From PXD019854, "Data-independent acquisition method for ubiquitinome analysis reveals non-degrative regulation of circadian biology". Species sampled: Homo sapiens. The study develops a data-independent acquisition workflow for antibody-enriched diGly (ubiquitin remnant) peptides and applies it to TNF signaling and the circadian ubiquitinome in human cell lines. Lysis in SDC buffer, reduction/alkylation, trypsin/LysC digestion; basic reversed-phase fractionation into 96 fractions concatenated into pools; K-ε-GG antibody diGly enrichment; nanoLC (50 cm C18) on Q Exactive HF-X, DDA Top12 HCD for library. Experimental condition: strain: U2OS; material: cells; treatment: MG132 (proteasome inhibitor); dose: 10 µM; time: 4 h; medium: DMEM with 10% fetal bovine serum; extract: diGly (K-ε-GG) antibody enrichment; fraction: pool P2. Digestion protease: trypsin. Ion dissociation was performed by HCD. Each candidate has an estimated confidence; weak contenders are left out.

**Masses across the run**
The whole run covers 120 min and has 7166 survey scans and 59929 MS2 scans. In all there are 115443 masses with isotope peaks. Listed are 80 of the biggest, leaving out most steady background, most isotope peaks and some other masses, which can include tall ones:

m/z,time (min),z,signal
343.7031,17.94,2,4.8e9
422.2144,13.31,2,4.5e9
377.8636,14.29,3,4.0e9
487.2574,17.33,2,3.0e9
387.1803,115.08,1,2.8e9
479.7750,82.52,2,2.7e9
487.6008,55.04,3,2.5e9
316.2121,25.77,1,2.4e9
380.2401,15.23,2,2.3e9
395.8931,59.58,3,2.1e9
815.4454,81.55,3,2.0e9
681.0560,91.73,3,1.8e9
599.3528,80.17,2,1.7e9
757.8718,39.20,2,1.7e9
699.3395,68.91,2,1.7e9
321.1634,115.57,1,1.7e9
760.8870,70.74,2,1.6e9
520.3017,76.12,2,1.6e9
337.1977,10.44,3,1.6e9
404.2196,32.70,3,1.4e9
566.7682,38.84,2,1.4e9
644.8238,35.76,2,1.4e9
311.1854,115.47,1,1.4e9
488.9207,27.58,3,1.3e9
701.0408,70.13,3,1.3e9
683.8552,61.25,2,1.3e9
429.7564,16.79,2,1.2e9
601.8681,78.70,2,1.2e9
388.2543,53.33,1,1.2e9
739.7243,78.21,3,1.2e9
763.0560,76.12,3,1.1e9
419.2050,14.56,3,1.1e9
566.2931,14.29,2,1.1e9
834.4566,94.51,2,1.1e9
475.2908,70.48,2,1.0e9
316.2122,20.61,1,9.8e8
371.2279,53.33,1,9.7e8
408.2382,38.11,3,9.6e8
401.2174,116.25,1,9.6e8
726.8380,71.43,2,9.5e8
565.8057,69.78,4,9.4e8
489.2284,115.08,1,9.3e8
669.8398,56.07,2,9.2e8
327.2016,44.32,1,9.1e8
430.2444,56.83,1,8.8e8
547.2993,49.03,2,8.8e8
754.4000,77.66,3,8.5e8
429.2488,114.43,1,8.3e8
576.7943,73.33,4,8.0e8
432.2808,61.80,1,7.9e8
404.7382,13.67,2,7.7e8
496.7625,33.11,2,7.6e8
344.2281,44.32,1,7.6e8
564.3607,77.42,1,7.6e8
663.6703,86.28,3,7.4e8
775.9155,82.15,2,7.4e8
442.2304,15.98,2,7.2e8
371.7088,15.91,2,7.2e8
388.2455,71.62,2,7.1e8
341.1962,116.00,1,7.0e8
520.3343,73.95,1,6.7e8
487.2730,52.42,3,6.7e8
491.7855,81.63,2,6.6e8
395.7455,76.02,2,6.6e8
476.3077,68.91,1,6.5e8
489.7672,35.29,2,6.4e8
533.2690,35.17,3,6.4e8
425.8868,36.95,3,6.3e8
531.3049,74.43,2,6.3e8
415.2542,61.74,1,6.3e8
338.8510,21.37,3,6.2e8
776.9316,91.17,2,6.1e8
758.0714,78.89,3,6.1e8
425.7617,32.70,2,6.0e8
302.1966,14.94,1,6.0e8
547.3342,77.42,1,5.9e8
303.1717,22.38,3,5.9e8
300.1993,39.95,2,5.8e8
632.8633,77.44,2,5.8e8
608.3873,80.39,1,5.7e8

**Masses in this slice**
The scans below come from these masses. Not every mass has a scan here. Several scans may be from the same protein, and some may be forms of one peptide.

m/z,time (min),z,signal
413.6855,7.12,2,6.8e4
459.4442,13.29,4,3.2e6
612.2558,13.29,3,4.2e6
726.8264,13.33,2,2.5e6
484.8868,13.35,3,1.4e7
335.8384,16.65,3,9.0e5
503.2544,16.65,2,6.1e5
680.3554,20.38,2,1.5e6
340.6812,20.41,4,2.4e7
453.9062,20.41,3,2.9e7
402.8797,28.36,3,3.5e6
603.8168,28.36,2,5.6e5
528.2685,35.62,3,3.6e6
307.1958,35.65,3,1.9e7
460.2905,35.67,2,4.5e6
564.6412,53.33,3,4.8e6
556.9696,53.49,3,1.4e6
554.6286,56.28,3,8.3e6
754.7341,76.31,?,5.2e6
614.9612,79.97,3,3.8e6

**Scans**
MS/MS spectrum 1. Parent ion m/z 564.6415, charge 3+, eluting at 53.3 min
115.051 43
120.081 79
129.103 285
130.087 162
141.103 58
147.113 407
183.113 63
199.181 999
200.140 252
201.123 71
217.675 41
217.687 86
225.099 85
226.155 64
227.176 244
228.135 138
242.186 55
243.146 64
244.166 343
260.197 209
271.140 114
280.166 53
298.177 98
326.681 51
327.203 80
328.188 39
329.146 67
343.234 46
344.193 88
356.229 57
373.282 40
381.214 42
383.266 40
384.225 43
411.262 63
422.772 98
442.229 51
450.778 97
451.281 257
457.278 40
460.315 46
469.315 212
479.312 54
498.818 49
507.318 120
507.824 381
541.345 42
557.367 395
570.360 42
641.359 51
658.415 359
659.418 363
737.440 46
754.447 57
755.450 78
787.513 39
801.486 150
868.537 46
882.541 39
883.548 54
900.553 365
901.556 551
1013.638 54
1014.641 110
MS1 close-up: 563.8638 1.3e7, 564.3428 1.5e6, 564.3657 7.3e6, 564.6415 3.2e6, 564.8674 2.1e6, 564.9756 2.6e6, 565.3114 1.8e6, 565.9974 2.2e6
Match: SHK(gg)NVDLNDVLVPK
Certainty: doubtful, 25%
Also possible: another sequence or form - leaning, 75%
Protein: Ribosomal biogenesis protein LAS1L (LAS1L, Q9Y4W2), if the peptide is right
Matched peaks:
- y_1, 147.113
- y_2, 244.166
- y_3, 343.234
- b_2, 225.099
- y_1-H2O, 129.103
- y_1-NH3, 130.087
- y_2-H2O, 226.155
- y_6-NH3^2, 327.203
- y_7-NH3^2, 384.225

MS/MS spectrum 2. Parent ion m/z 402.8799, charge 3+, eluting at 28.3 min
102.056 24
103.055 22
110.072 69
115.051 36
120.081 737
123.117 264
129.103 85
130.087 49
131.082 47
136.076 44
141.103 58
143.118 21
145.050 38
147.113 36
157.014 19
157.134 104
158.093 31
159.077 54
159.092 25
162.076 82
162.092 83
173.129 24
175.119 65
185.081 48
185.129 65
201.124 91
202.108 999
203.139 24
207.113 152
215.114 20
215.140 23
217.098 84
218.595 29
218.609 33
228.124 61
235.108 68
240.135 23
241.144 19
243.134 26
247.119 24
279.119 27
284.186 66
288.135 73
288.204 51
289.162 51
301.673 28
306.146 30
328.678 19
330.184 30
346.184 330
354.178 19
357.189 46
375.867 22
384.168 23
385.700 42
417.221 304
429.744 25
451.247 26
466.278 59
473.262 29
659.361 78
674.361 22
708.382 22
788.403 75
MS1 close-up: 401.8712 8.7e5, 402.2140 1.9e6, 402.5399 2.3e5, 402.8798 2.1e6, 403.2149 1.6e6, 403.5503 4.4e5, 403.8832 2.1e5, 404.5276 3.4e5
Match: FSALEK(gg)AGGGR
Certainty: confident, 99%
Protein: General transcription factor 3C polypeptide 1 (GTF3C1, Q12789)
Matched peaks:
- y_1, 175.119
- y_3, 289.162
- y_4, 346.184
- y_5, 417.221
- y_6, 659.361
- y_6^2, 330.184
- y_7, 788.403
- y_8^2, 451.247
- b_2, 235.108
- b_3, 306.146
- y_1-NH3, 158.093
- y_2-NH3, 215.114
- y_7-H2O^2, 385.700
- b_2-H2O, 217.098
- b_3-H2O, 288.135
- a_2, 207.113
- int. GG, 115.051
- int. SA-CO, 131.082
- int. AL-CO, 157.134
- int. SA, 159.077
- int. AL, 185.129
- int. LE-CO, 215.140
- int. LE, 243.134
- imm E, 102.056
- imm F, 120.081

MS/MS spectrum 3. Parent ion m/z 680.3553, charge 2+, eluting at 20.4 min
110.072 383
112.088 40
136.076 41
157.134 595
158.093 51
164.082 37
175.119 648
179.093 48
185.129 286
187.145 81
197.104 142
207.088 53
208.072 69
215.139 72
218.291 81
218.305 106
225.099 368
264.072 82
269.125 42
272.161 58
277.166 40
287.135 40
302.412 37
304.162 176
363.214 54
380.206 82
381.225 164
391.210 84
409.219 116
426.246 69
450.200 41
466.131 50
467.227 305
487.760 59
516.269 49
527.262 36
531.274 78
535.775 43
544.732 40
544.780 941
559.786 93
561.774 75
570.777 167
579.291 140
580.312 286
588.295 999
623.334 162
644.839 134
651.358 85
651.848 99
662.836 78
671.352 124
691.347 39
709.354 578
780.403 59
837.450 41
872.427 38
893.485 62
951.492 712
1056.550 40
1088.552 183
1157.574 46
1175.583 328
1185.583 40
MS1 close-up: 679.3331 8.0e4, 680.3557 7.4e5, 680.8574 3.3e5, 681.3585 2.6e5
Match: ALSHK(gg)ELYER
Certainty: confident, 99%
Protein: Ribosomal biogenesis protein LAS1L (LAS1L, Q9Y4W2)
Matched peaks:
- y_1, 175.119
- y_2, 304.162
- y_3, 467.227
- y_4, 580.312
- y_5, 709.354
- y_6, 951.492
- y_7, 1088.552
- y_7^2, 544.780
- y_8, 1175.583
- y_8^2, 588.295
- y_9^2, 644.839
- b_2, 185.129
- b_3, 272.161
- b_4, 409.219
- b_5, 651.358
- b_6, 780.403
- b_7, 893.485
- b_8, 1056.550
- b_9, 1185.583
- y_1-NH3, 158.093
- y_2-NH3, 287.135
- y_3-NH3, 450.200
- y_5-H2O, 691.347
- y_7-H2O^2, 535.775
- y_8-H2O, 1157.574
- y_8-H2O^2, 579.291
- b_4-H2O, 391.210
- a_2, 157.134
- a_4, 381.225
- prec-H2O^2, 671.352
- int. SH-CO, 197.104
- int. SH-H2O, 207.088
- int. SH, 225.099
- int. HK(gg), 380.206
- imm H, 110.072
- imm R-NH3, 112.088
- imm Y, 136.076

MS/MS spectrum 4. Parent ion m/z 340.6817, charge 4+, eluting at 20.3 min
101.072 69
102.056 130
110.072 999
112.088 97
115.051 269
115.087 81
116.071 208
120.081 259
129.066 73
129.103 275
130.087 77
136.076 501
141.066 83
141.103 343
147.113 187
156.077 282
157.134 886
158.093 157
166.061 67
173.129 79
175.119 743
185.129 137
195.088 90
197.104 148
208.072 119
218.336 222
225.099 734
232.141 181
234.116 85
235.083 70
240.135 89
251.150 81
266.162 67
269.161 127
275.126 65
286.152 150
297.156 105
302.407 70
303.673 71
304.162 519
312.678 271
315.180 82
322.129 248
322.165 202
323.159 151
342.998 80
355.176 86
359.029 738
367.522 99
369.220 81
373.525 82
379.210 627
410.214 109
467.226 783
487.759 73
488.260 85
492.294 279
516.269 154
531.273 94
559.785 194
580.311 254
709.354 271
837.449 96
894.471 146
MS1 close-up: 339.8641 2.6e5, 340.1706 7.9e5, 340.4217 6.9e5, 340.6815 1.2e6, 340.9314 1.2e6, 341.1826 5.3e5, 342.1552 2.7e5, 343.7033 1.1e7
The same neutral mass as scan 3, in a different charge state and at about the same time. Recurring here: that scan's b_2, y_1, y_2, y_3, y_4 and y_5.
Match: ALSHK(gg)ELYER
Certainty: confident, 99%
Protein: Ribosomal biogenesis protein LAS1L (LAS1L, Q9Y4W2)
Matched peaks:
- y_1, 175.119
- y_2, 304.162
- y_3, 467.226
- y_3^2, 234.116
- y_4, 580.311
- y_5, 709.354
- y_5^2, 355.176
- b_2, 185.129
- y_1-NH3, 158.093
- y_2-H2O, 286.152
- a_2, 157.134
- imm E, 102.056
- imm H, 110.072
- imm R-NH3, 112.088
- imm Y, 136.076

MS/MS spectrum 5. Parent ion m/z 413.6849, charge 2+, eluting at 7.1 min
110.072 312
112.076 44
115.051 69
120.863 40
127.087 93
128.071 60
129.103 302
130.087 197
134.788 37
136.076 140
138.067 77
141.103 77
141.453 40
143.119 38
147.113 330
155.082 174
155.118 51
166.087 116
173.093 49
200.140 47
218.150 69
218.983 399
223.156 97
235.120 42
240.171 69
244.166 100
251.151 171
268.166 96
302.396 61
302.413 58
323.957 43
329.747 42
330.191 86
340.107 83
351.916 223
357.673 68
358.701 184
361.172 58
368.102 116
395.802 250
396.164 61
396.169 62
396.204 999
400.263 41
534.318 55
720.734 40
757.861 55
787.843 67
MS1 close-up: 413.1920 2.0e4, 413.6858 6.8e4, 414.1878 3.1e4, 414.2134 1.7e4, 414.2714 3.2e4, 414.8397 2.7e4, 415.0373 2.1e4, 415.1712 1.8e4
Match: unknown

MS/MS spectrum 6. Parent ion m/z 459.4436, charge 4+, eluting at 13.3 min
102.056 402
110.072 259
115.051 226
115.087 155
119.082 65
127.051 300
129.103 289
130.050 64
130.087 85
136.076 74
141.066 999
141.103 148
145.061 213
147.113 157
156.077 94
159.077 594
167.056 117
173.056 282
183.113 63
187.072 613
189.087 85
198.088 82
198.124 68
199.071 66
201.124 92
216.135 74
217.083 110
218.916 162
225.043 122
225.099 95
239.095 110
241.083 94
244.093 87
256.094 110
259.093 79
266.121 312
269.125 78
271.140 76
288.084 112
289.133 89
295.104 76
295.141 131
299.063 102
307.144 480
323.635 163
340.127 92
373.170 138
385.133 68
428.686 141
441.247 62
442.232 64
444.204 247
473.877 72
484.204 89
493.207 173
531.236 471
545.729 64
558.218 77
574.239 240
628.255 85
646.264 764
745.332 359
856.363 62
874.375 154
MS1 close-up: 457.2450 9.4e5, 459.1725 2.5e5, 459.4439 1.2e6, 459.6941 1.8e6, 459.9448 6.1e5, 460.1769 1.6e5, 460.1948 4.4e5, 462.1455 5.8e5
Match: ADGDSK(gg)GSEEVDSHC(cam)K
Certainty: confident, 99%
Protein: Ribosomal biogenesis protein LAS1L (LAS1L, Q9Y4W2)
Matched peaks:
- y_1, 147.113
- y_2, 307.144
- y_3, 444.204
- y_4, 531.236
- y_4^2, 266.121
- y_5, 646.264
- y_5^2, 323.635
- y_6, 745.332
- y_6^2, 373.170
- y_7, 874.375
- y_10^2, 574.239
- b_2, 187.072
- b_3, 244.093
- y_1-H2O, 129.103
- y_1-NH3, 130.087
- y_2-H2O, 289.133
- y_5-H2O, 628.255
- y_7-H2O, 856.363
- y_7-H2O^2, 428.686
- y_8-H2O^2, 493.207
- a_2, 159.077
- int. GS-H2O, 127.051
- int. GS, 145.061
- int. DG, 173.056
- int. SE-CO, 189.087
- int. SE-H2O, 199.071
- int. SE, 217.083
- int. SH, 225.099
- int. EE-H2O, 241.083
- int. EE, 259.093
- int. DGD, 288.084
- int. DSH, 340.127
- int. SHC(cam), 385.133
- imm E, 102.056
- imm H, 110.072

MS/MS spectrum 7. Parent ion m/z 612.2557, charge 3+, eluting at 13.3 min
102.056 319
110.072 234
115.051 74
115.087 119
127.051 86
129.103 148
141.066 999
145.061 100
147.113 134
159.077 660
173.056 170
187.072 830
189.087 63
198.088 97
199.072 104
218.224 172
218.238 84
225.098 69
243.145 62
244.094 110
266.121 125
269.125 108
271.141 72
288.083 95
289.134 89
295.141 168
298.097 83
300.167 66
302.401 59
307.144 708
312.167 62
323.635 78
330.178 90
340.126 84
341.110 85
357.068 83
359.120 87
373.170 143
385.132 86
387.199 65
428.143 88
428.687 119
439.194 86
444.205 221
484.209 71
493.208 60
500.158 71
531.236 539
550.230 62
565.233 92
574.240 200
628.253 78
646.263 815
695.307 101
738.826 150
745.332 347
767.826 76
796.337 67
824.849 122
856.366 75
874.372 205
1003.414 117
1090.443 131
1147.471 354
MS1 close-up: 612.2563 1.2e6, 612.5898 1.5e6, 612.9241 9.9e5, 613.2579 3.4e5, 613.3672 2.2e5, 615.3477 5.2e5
Same neutral mass as scan 6, at another charge and at about the same time. Recurring here: that scan's y_4, y_4^2, y_5, y_5^2, y_6, y_6^2, y_7 and y_10^2.
Match: ADGDSK(gg)GSEEVDSHC(cam)K
Certainty: confident, 99%
Protein: Ribosomal biogenesis protein LAS1L (LAS1L, Q9Y4W2)
Matched peaks:
- y_1, 147.113
- y_2, 307.144
- y_3, 444.205
- y_4, 531.236
- y_4^2, 266.121
- y_5, 646.263
- y_5^2, 323.635
- y_6, 745.332
- y_6^2, 373.170
- y_7, 874.372
- y_8, 1003.414
- y_10, 1147.471
- y_10^2, 574.240
- y_11^2, 695.307
- y_12^2, 738.826
- y_13^2, 796.337
- y_14^2, 824.849
- b_2, 187.072
- b_3, 244.094
- b_4, 359.120
- y_1-H2O, 129.103
- y_2-H2O, 289.134
- y_5-H2O, 628.253
- y_7-H2O, 856.366
- y_7-H2O^2, 428.687
- y_8-H2O^2, 493.208
- y_10-H2O^2, 565.233
- b_4-H2O, 341.110
- b_5-H2O, 428.143
- a_2, 159.077
- int. GS-H2O, 127.051
- int. GS, 145.061
- int. DG, 173.056
- int. SH, 225.098
- int. DGD, 288.083
- int. HC(cam), 298.097
- int. K(gg)G, 300.167
- int. SK(gg)-H2O, 312.167
- int. SK(gg), 330.178
- int. DSH, 340.126
- int. SHC(cam), 385.132
- int. SK(gg)G, 387.199
- int. VDSH, 439.194
- int. DSHC(cam), 500.158
- imm E, 102.056
- imm H, 110.072

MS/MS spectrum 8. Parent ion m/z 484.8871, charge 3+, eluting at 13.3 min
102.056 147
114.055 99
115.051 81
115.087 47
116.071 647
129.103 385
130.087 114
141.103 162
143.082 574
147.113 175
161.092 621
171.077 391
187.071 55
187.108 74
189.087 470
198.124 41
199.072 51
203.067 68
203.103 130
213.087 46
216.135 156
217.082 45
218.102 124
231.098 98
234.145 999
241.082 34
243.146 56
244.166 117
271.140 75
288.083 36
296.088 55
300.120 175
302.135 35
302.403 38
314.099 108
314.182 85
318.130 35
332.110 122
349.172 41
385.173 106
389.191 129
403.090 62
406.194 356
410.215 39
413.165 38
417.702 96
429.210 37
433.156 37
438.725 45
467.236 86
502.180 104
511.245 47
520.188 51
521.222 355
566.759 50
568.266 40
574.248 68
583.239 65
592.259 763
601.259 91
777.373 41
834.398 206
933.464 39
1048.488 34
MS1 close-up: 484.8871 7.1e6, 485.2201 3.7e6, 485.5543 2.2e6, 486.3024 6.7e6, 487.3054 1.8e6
Match: STESDVK(gg)ADGDSK
Certainty: confident, 99%
Protein: Ribosomal biogenesis protein LAS1L (LAS1L, Q9Y4W2)
Matched peaks:
- y_1, 147.113
- y_2, 234.145
- y_3, 349.172
- y_4, 406.194
- y_5, 521.222
- y_6, 592.259
- y_7, 834.398
- y_7^2, 417.702
- y_8, 933.464
- y_8^2, 467.236
- y_9, 1048.488
- y_10^2, 568.266
- b_2, 189.087
- b_3, 318.130
- b_5, 520.188
- y_1-H2O, 129.103
- y_1-NH3, 130.087
- y_2-H2O, 216.135
- y_6-H2O, 574.248
- b_2-H2O, 171.077
- b_3-H2O, 300.120
- b_5-H2O, 502.180
- b_11-H2O^2, 601.259
- a_2, 161.092
- int. AD, 187.071
- int. ES-H2O, 199.072
- int. SD, 203.067
- int. TE-CO, 203.103
- int. TE-H2O, 213.087
- int. ES, 217.082
- int. TE, 231.098
- int. DGD, 288.083
- int. SDV, 302.135
- int. ESD-H2O, 314.099
- int. K(gg)A, 314.182
- int. ESD, 332.110
- int. K(gg)AD, 429.210
- int. TESD, 433.156
- imm E, 102.056

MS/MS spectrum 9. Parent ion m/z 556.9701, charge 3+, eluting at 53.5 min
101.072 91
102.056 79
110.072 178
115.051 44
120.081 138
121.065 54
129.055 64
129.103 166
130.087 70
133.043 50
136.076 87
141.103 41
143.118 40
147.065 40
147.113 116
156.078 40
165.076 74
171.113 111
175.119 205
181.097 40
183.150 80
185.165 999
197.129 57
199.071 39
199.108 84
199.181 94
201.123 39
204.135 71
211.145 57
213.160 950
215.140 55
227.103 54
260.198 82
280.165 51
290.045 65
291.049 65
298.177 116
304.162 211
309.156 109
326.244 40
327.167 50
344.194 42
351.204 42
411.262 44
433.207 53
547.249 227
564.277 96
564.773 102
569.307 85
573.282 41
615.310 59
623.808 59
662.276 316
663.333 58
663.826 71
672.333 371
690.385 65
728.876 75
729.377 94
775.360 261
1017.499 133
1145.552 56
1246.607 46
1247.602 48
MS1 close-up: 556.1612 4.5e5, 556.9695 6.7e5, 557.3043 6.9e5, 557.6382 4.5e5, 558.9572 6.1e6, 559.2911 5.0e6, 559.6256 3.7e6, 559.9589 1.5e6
Match: VLLPTQK(gg)IDNEER
Certainty: confident, 99%
Protein: Protein LTV1 homolog (LTV1, Q96GA3)
Matched peaks:
- y_1, 175.119
- y_2, 304.162
- y_3, 433.207
- y_4, 547.249
- y_5, 662.276
- y_6, 775.360
- y_7, 1017.499
- y_8, 1145.552
- y_8^2, 573.282
- y_9, 1246.607
- y_9^2, 623.808
- y_10^2, 672.333
- y_11^2, 728.876
- b_2, 213.160
- b_3, 326.244
- y_8-H2O^2, 564.277
- y_8-NH3^2, 564.773
- y_10-H2O^2, 663.333
- y_10-NH3^2, 663.826
- a_2, 185.165
- int. PT-CO, 171.113
- int. PT-H2O, 181.097
- int. LP-CO, 183.150
- int. PT, 199.108
- int. LP, 211.145
- int. PTQ-H2O, 309.156
- int. PTQ, 327.167
- int. PTQK(gg), 569.307
- imm Q, 101.072
- imm E, 102.056
- y_11^2+i, 729.377
- y_9+i, 1247.602

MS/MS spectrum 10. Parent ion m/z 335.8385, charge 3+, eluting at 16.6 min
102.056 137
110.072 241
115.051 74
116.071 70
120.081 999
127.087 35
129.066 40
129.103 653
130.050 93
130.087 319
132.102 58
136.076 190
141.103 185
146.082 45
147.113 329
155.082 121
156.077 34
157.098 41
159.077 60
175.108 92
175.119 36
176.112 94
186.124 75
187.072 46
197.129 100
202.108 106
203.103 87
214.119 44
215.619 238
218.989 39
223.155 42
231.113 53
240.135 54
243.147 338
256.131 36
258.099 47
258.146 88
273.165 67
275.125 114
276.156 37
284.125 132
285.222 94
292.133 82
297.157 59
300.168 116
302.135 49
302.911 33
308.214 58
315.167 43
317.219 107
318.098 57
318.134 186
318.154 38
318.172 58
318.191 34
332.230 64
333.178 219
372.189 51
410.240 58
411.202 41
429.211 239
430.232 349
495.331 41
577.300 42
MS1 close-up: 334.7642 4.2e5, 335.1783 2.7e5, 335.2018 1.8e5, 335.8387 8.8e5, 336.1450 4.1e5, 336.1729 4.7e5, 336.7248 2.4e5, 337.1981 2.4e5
Match: K(gg)GEFPGEK
Certainty: confident, 99%
Protein: General transcription factor 3C polypeptide 1 (GTF3C1, Q12789)
Matched peaks:
- y_1, 147.113
- y_2, 276.156
- y_3, 333.178
- y_4, 430.232
- y_4^2, 215.619
- y_5, 577.300
- b_2, 300.168
- b_3, 429.211
- y_1-H2O, 129.103
- y_1-NH3, 130.087
- y_2-H2O, 258.146
- y_3-H2O, 315.167
- b_3-H2O, 411.202
- int. PGE, 284.125
- imm E, 102.056
- imm F, 120.081

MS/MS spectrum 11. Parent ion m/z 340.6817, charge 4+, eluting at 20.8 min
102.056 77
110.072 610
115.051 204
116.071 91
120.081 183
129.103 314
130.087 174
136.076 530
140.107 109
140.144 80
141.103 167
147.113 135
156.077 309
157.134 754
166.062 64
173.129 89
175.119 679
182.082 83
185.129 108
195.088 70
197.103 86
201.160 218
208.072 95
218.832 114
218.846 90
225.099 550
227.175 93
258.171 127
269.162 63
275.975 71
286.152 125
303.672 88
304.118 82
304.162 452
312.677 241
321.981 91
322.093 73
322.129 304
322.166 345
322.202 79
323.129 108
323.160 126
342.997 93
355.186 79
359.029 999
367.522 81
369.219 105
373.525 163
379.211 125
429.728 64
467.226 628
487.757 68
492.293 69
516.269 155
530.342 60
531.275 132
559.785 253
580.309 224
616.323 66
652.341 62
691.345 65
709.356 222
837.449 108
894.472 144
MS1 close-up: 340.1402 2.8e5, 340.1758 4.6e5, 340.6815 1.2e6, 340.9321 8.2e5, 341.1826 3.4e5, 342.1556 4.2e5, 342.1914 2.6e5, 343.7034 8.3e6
The same precursor as scan 4. Shared peaks include that scan's b_2, y_1, y_2, y_3, y_4 and y_5.
Match: ALSHK(gg)ELYER
Certainty: confident, 99%
Protein: Ribosomal biogenesis protein LAS1L (LAS1L, Q9Y4W2)
Matched peaks:
- y_1, 175.119
- y_2, 304.162
- y_3, 467.226
- y_4, 580.309
- y_5, 709.356
- b_2, 185.129
- y_2-H2O, 286.152
- y_5-H2O, 691.345
- a_2, 157.134
- imm E, 102.056
- imm H, 110.072
- imm Y, 136.076

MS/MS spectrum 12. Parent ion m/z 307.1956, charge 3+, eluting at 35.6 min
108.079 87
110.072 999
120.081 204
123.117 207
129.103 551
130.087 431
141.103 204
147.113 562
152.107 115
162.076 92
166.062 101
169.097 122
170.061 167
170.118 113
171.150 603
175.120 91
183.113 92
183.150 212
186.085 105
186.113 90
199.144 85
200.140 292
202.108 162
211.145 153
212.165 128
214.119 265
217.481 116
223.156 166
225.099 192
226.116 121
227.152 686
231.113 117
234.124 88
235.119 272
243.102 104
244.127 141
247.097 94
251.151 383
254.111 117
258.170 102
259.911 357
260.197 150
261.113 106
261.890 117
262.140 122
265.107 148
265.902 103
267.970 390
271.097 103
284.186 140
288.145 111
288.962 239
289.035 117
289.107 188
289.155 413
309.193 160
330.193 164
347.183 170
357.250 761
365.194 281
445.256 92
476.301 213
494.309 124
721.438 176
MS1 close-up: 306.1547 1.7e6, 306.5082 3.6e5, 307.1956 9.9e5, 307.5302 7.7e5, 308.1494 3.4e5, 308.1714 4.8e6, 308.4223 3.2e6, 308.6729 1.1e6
Match: VVNLHPLK
Certainty: confident, 99%
Protein: General transcription factor 3C polypeptide 1 (GTF3C1, Q12789)
Matched peaks:
- y_1, 147.113
- y_2, 260.197
- y_3, 357.250
- y_4, 494.309
- y_6, 721.438
- b_2, 199.144
- y_1-H2O, 129.103
- y_1-NH3, 130.087
- y_4-H2O, 476.301
- a_2, 171.150
- int. NLH, 365.194
- imm H, 110.072

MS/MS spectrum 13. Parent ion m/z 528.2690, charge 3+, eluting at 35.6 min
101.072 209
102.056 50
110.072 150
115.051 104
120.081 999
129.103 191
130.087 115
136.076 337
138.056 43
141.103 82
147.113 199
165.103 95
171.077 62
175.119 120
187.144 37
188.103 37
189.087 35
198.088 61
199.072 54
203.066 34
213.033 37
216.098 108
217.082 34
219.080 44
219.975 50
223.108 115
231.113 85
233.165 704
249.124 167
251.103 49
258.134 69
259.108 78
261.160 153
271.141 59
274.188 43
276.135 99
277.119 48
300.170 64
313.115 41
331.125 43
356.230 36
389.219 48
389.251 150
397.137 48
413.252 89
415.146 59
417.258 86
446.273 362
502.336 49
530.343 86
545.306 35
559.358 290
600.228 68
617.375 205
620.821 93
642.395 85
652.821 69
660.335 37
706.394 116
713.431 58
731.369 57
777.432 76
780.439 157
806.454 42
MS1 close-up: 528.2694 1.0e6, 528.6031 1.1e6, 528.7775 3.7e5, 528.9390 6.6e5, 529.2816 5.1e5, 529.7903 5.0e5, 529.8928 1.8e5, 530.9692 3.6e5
Match: LFQSDTNAM(ox)LGK(gg)K
Certainty: confident, 99%
Protein: YEATS domain-containing protein 4 (YEATS4, O95619)
Matched peaks:
- y_1, 147.113
- y_2, 389.251
- y_3, 446.273
- y_4, 559.358
- y_5, 706.394
- y_6, 777.432
- b_2, 261.160
- b_3, 389.219
- y_1-H2O, 129.103
- y_1-NH3, 130.087
- y_5-CH4SO, 642.395
- y_6-CH4SO, 713.431
- y_11-H2O^2, 652.821
- a_2, 233.165
- int. QS-CO, 188.103
- int. DT-CO, 189.087
- int. QS-H2O, 198.088
- int. DT-H2O, 199.072
- int. SD, 203.066
- int. QS, 216.098
- int. DT, 217.082
- int. AM(ox), 219.080
- int. FQ, 276.135
- int. GK(gg), 300.170
- int. QSD-H2O, 313.115
- int. QSD, 331.125
- int. LGK(gg), 413.252
- imm Q, 101.072
- imm F, 120.081

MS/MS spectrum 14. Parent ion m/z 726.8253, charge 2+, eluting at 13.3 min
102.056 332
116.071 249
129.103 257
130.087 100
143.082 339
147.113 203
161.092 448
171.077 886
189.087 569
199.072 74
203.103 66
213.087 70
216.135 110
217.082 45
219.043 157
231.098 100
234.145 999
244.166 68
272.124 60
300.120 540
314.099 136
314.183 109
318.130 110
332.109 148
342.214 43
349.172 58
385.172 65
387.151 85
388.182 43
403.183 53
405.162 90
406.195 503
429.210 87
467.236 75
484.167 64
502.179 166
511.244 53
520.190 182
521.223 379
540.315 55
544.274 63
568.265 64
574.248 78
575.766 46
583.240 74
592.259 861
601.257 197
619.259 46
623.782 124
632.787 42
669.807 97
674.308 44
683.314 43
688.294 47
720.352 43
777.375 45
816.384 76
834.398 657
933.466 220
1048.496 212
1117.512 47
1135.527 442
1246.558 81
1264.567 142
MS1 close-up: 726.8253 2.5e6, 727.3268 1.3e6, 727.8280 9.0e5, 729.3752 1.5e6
The same neutral mass as scan 8, at another charge and at about the same time. Shared peaks include that scan's y_4, y_5, y_6, y_7, y_8, y_8^2, y_9 and y_10^2.
Match: STESDVK(gg)ADGDSK
Certainty: confident, 99%
Protein: Ribosomal biogenesis protein LAS1L (LAS1L, Q9Y4W2)
Matched peaks:
- y_1, 147.113
- y_2, 234.145
- y_3, 349.172
- y_4, 406.195
- y_5, 521.223
- y_6, 592.259
- y_7, 834.398
- y_8, 933.466
- y_8^2, 467.236
- y_9, 1048.496
- y_10, 1135.527
- y_10^2, 568.265
- y_11, 1264.567
- y_11^2, 632.787
- y_12^2, 683.314
- b_2, 189.087
- b_3, 318.130
- b_4, 405.162
- b_5, 520.190
- b_6, 619.259
- y_1-H2O, 129.103
- y_1-NH3, 130.087
- y_2-H2O, 216.135
- y_4-H2O, 388.182
- y_6-H2O, 574.248
- y_7-H2O, 816.384
- y_10-H2O, 1117.512
- y_11-H2O, 1246.558
- y_11-H2O^2, 623.782
- y_12-H2O^2, 674.308
- b_2-H2O, 171.077
- b_3-H2O, 300.120
- b_4-H2O, 387.151
- b_5-H2O, 502.179
- a_2, 161.092
- int. ES-H2O, 199.072
- int. TE-CO, 203.103
- int. TE-H2O, 213.087
- int. ES, 217.082
- int. TE, 231.098
- int. ESD-H2O, 314.099
- int. K(gg)A, 314.183
- int. ESD, 332.109
- int. VK(gg), 342.214
- int. K(gg)AD, 429.210
- int. SDVK(gg), 544.274
- imm E, 102.056

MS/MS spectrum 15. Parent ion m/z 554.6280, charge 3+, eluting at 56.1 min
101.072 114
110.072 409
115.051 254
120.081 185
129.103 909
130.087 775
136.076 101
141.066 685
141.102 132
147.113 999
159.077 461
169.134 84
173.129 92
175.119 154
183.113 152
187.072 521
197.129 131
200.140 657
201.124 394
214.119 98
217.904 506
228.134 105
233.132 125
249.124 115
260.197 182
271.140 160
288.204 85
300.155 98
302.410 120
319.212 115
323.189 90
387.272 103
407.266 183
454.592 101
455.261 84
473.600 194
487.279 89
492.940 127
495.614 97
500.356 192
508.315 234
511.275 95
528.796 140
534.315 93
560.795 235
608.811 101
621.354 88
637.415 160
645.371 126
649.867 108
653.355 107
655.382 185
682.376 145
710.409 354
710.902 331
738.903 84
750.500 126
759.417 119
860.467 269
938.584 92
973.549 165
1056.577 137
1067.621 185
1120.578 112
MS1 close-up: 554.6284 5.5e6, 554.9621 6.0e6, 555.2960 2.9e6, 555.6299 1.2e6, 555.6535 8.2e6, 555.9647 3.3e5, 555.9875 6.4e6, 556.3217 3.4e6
Match: ADLK(gg)M(ox)LTNHTFIK
Certainty: confident, 99%
Protein: Dual specificity mitogen-activated protein kinase kinase 2 (MAP2K2, P36507)
Matched peaks:
- y_1, 147.113
- y_2, 260.197
- y_3, 407.266
- y_4, 508.315
- y_5, 645.371
- y_5^2, 323.189
- y_6, 759.417
- y_7, 860.467
- y_8, 973.549
- y_8^2, 487.279
- y_9, 1120.578
- y_9^2, 560.795
- b_2, 187.072
- b_3, 300.155
- y_1-H2O, 129.103
- y_1-NH3, 130.087
- y_9-CH4SO^2, 528.796
- a_2, 159.077
- imm H, 110.072
- imm F, 120.081

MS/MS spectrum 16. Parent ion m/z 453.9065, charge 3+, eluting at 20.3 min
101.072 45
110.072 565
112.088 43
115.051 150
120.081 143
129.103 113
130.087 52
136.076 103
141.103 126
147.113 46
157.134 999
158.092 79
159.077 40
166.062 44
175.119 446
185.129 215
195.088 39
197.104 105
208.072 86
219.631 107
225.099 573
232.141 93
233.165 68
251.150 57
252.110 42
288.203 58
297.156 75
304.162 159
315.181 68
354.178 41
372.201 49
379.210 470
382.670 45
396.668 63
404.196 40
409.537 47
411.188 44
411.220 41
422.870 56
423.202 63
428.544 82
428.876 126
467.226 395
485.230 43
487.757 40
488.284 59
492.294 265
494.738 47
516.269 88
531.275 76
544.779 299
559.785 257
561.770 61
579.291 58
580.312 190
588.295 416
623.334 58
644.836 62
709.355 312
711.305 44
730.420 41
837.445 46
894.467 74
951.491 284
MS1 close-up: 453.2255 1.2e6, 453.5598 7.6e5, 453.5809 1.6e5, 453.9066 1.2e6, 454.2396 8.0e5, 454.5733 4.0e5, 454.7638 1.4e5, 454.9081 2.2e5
The same neutral mass as scan 4, at another charge and at about the same time. Shared peaks include that scan's b_2, y_1, y_2, y_3, y_4 and y_5.
Match: ALSHK(gg)ELYER
Certainty: confident, 99%
Protein: Ribosomal biogenesis protein LAS1L (LAS1L, Q9Y4W2)
Matched peaks:
- y_1, 175.119
- y_2, 304.162
- y_3, 467.226
- y_4, 580.312
- y_5, 709.355
- y_6, 951.491
- y_7^2, 544.779
- y_8^2, 588.295
- y_9^2, 644.836
- b_2, 185.129
- y_1-NH3, 158.092
- y_8-H2O^2, 579.291
- a_2, 157.134
- int. SH-CO, 197.104
- int. SH, 225.099
- imm H, 110.072
- imm R-NH3, 112.088
- imm Y, 136.076

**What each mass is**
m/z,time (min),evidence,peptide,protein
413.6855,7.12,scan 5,no label,-
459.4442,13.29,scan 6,ADGDSK(gg)GSEEVDSHC(cam)K,LAS1L
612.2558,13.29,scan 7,ADGDSK(gg)GSEEVDSHC(cam)K,LAS1L
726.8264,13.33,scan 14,STESDVK(gg)ADGDSK,LAS1L
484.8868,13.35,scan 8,STESDVK(gg)ADGDSK,LAS1L
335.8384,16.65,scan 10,K(gg)GEFPGEK,GTF3C1
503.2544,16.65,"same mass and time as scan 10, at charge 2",K(gg)GEFPGEK,GTF3C1
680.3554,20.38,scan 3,ALSHK(gg)ELYER,LAS1L
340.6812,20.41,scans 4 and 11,ALSHK(gg)ELYER,LAS1L
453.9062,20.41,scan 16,ALSHK(gg)ELYER,LAS1L
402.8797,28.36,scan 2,FSALEK(gg)AGGGR,GTF3C1
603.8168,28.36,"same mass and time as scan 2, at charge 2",FSALEK(gg)AGGGR,GTF3C1
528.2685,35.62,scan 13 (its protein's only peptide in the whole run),LFQSDTNAM(ox)LGK(gg)K,YEATS4 (rests on one peptide)
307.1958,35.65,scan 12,VVNLHPLK,GTF3C1
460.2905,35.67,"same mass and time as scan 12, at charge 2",VVNLHPLK,GTF3C1
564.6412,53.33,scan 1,SHK(gg)NVDLNDVLVPK (only a guess),"LAS1L, if the peptide is right"
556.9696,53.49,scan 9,VLLPTQK(gg)IDNEER,LTV1
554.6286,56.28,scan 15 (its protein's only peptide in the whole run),ADLK(gg)M(ox)LTNHTFIK,MAP2K2 (rests on one peptide)
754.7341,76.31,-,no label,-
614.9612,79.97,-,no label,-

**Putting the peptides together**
- Scans 2, 10 and 12: 3 peptides of General transcription factor 3C polypeptide 1 (GTF3C1, Q12789). These scans cover residues 522-529, 1233-1240 and 1766-1776 of its 2109 residues.
- Scans 3, 4, 6, 7, 8, 11, 14 and 16: 3 peptides of Ribosomal biogenesis protein LAS1L (LAS1L, Q9Y4W2). These scans cover residues 235-257 and 259-268 of its 734 residues. Scan 1 may belong here too.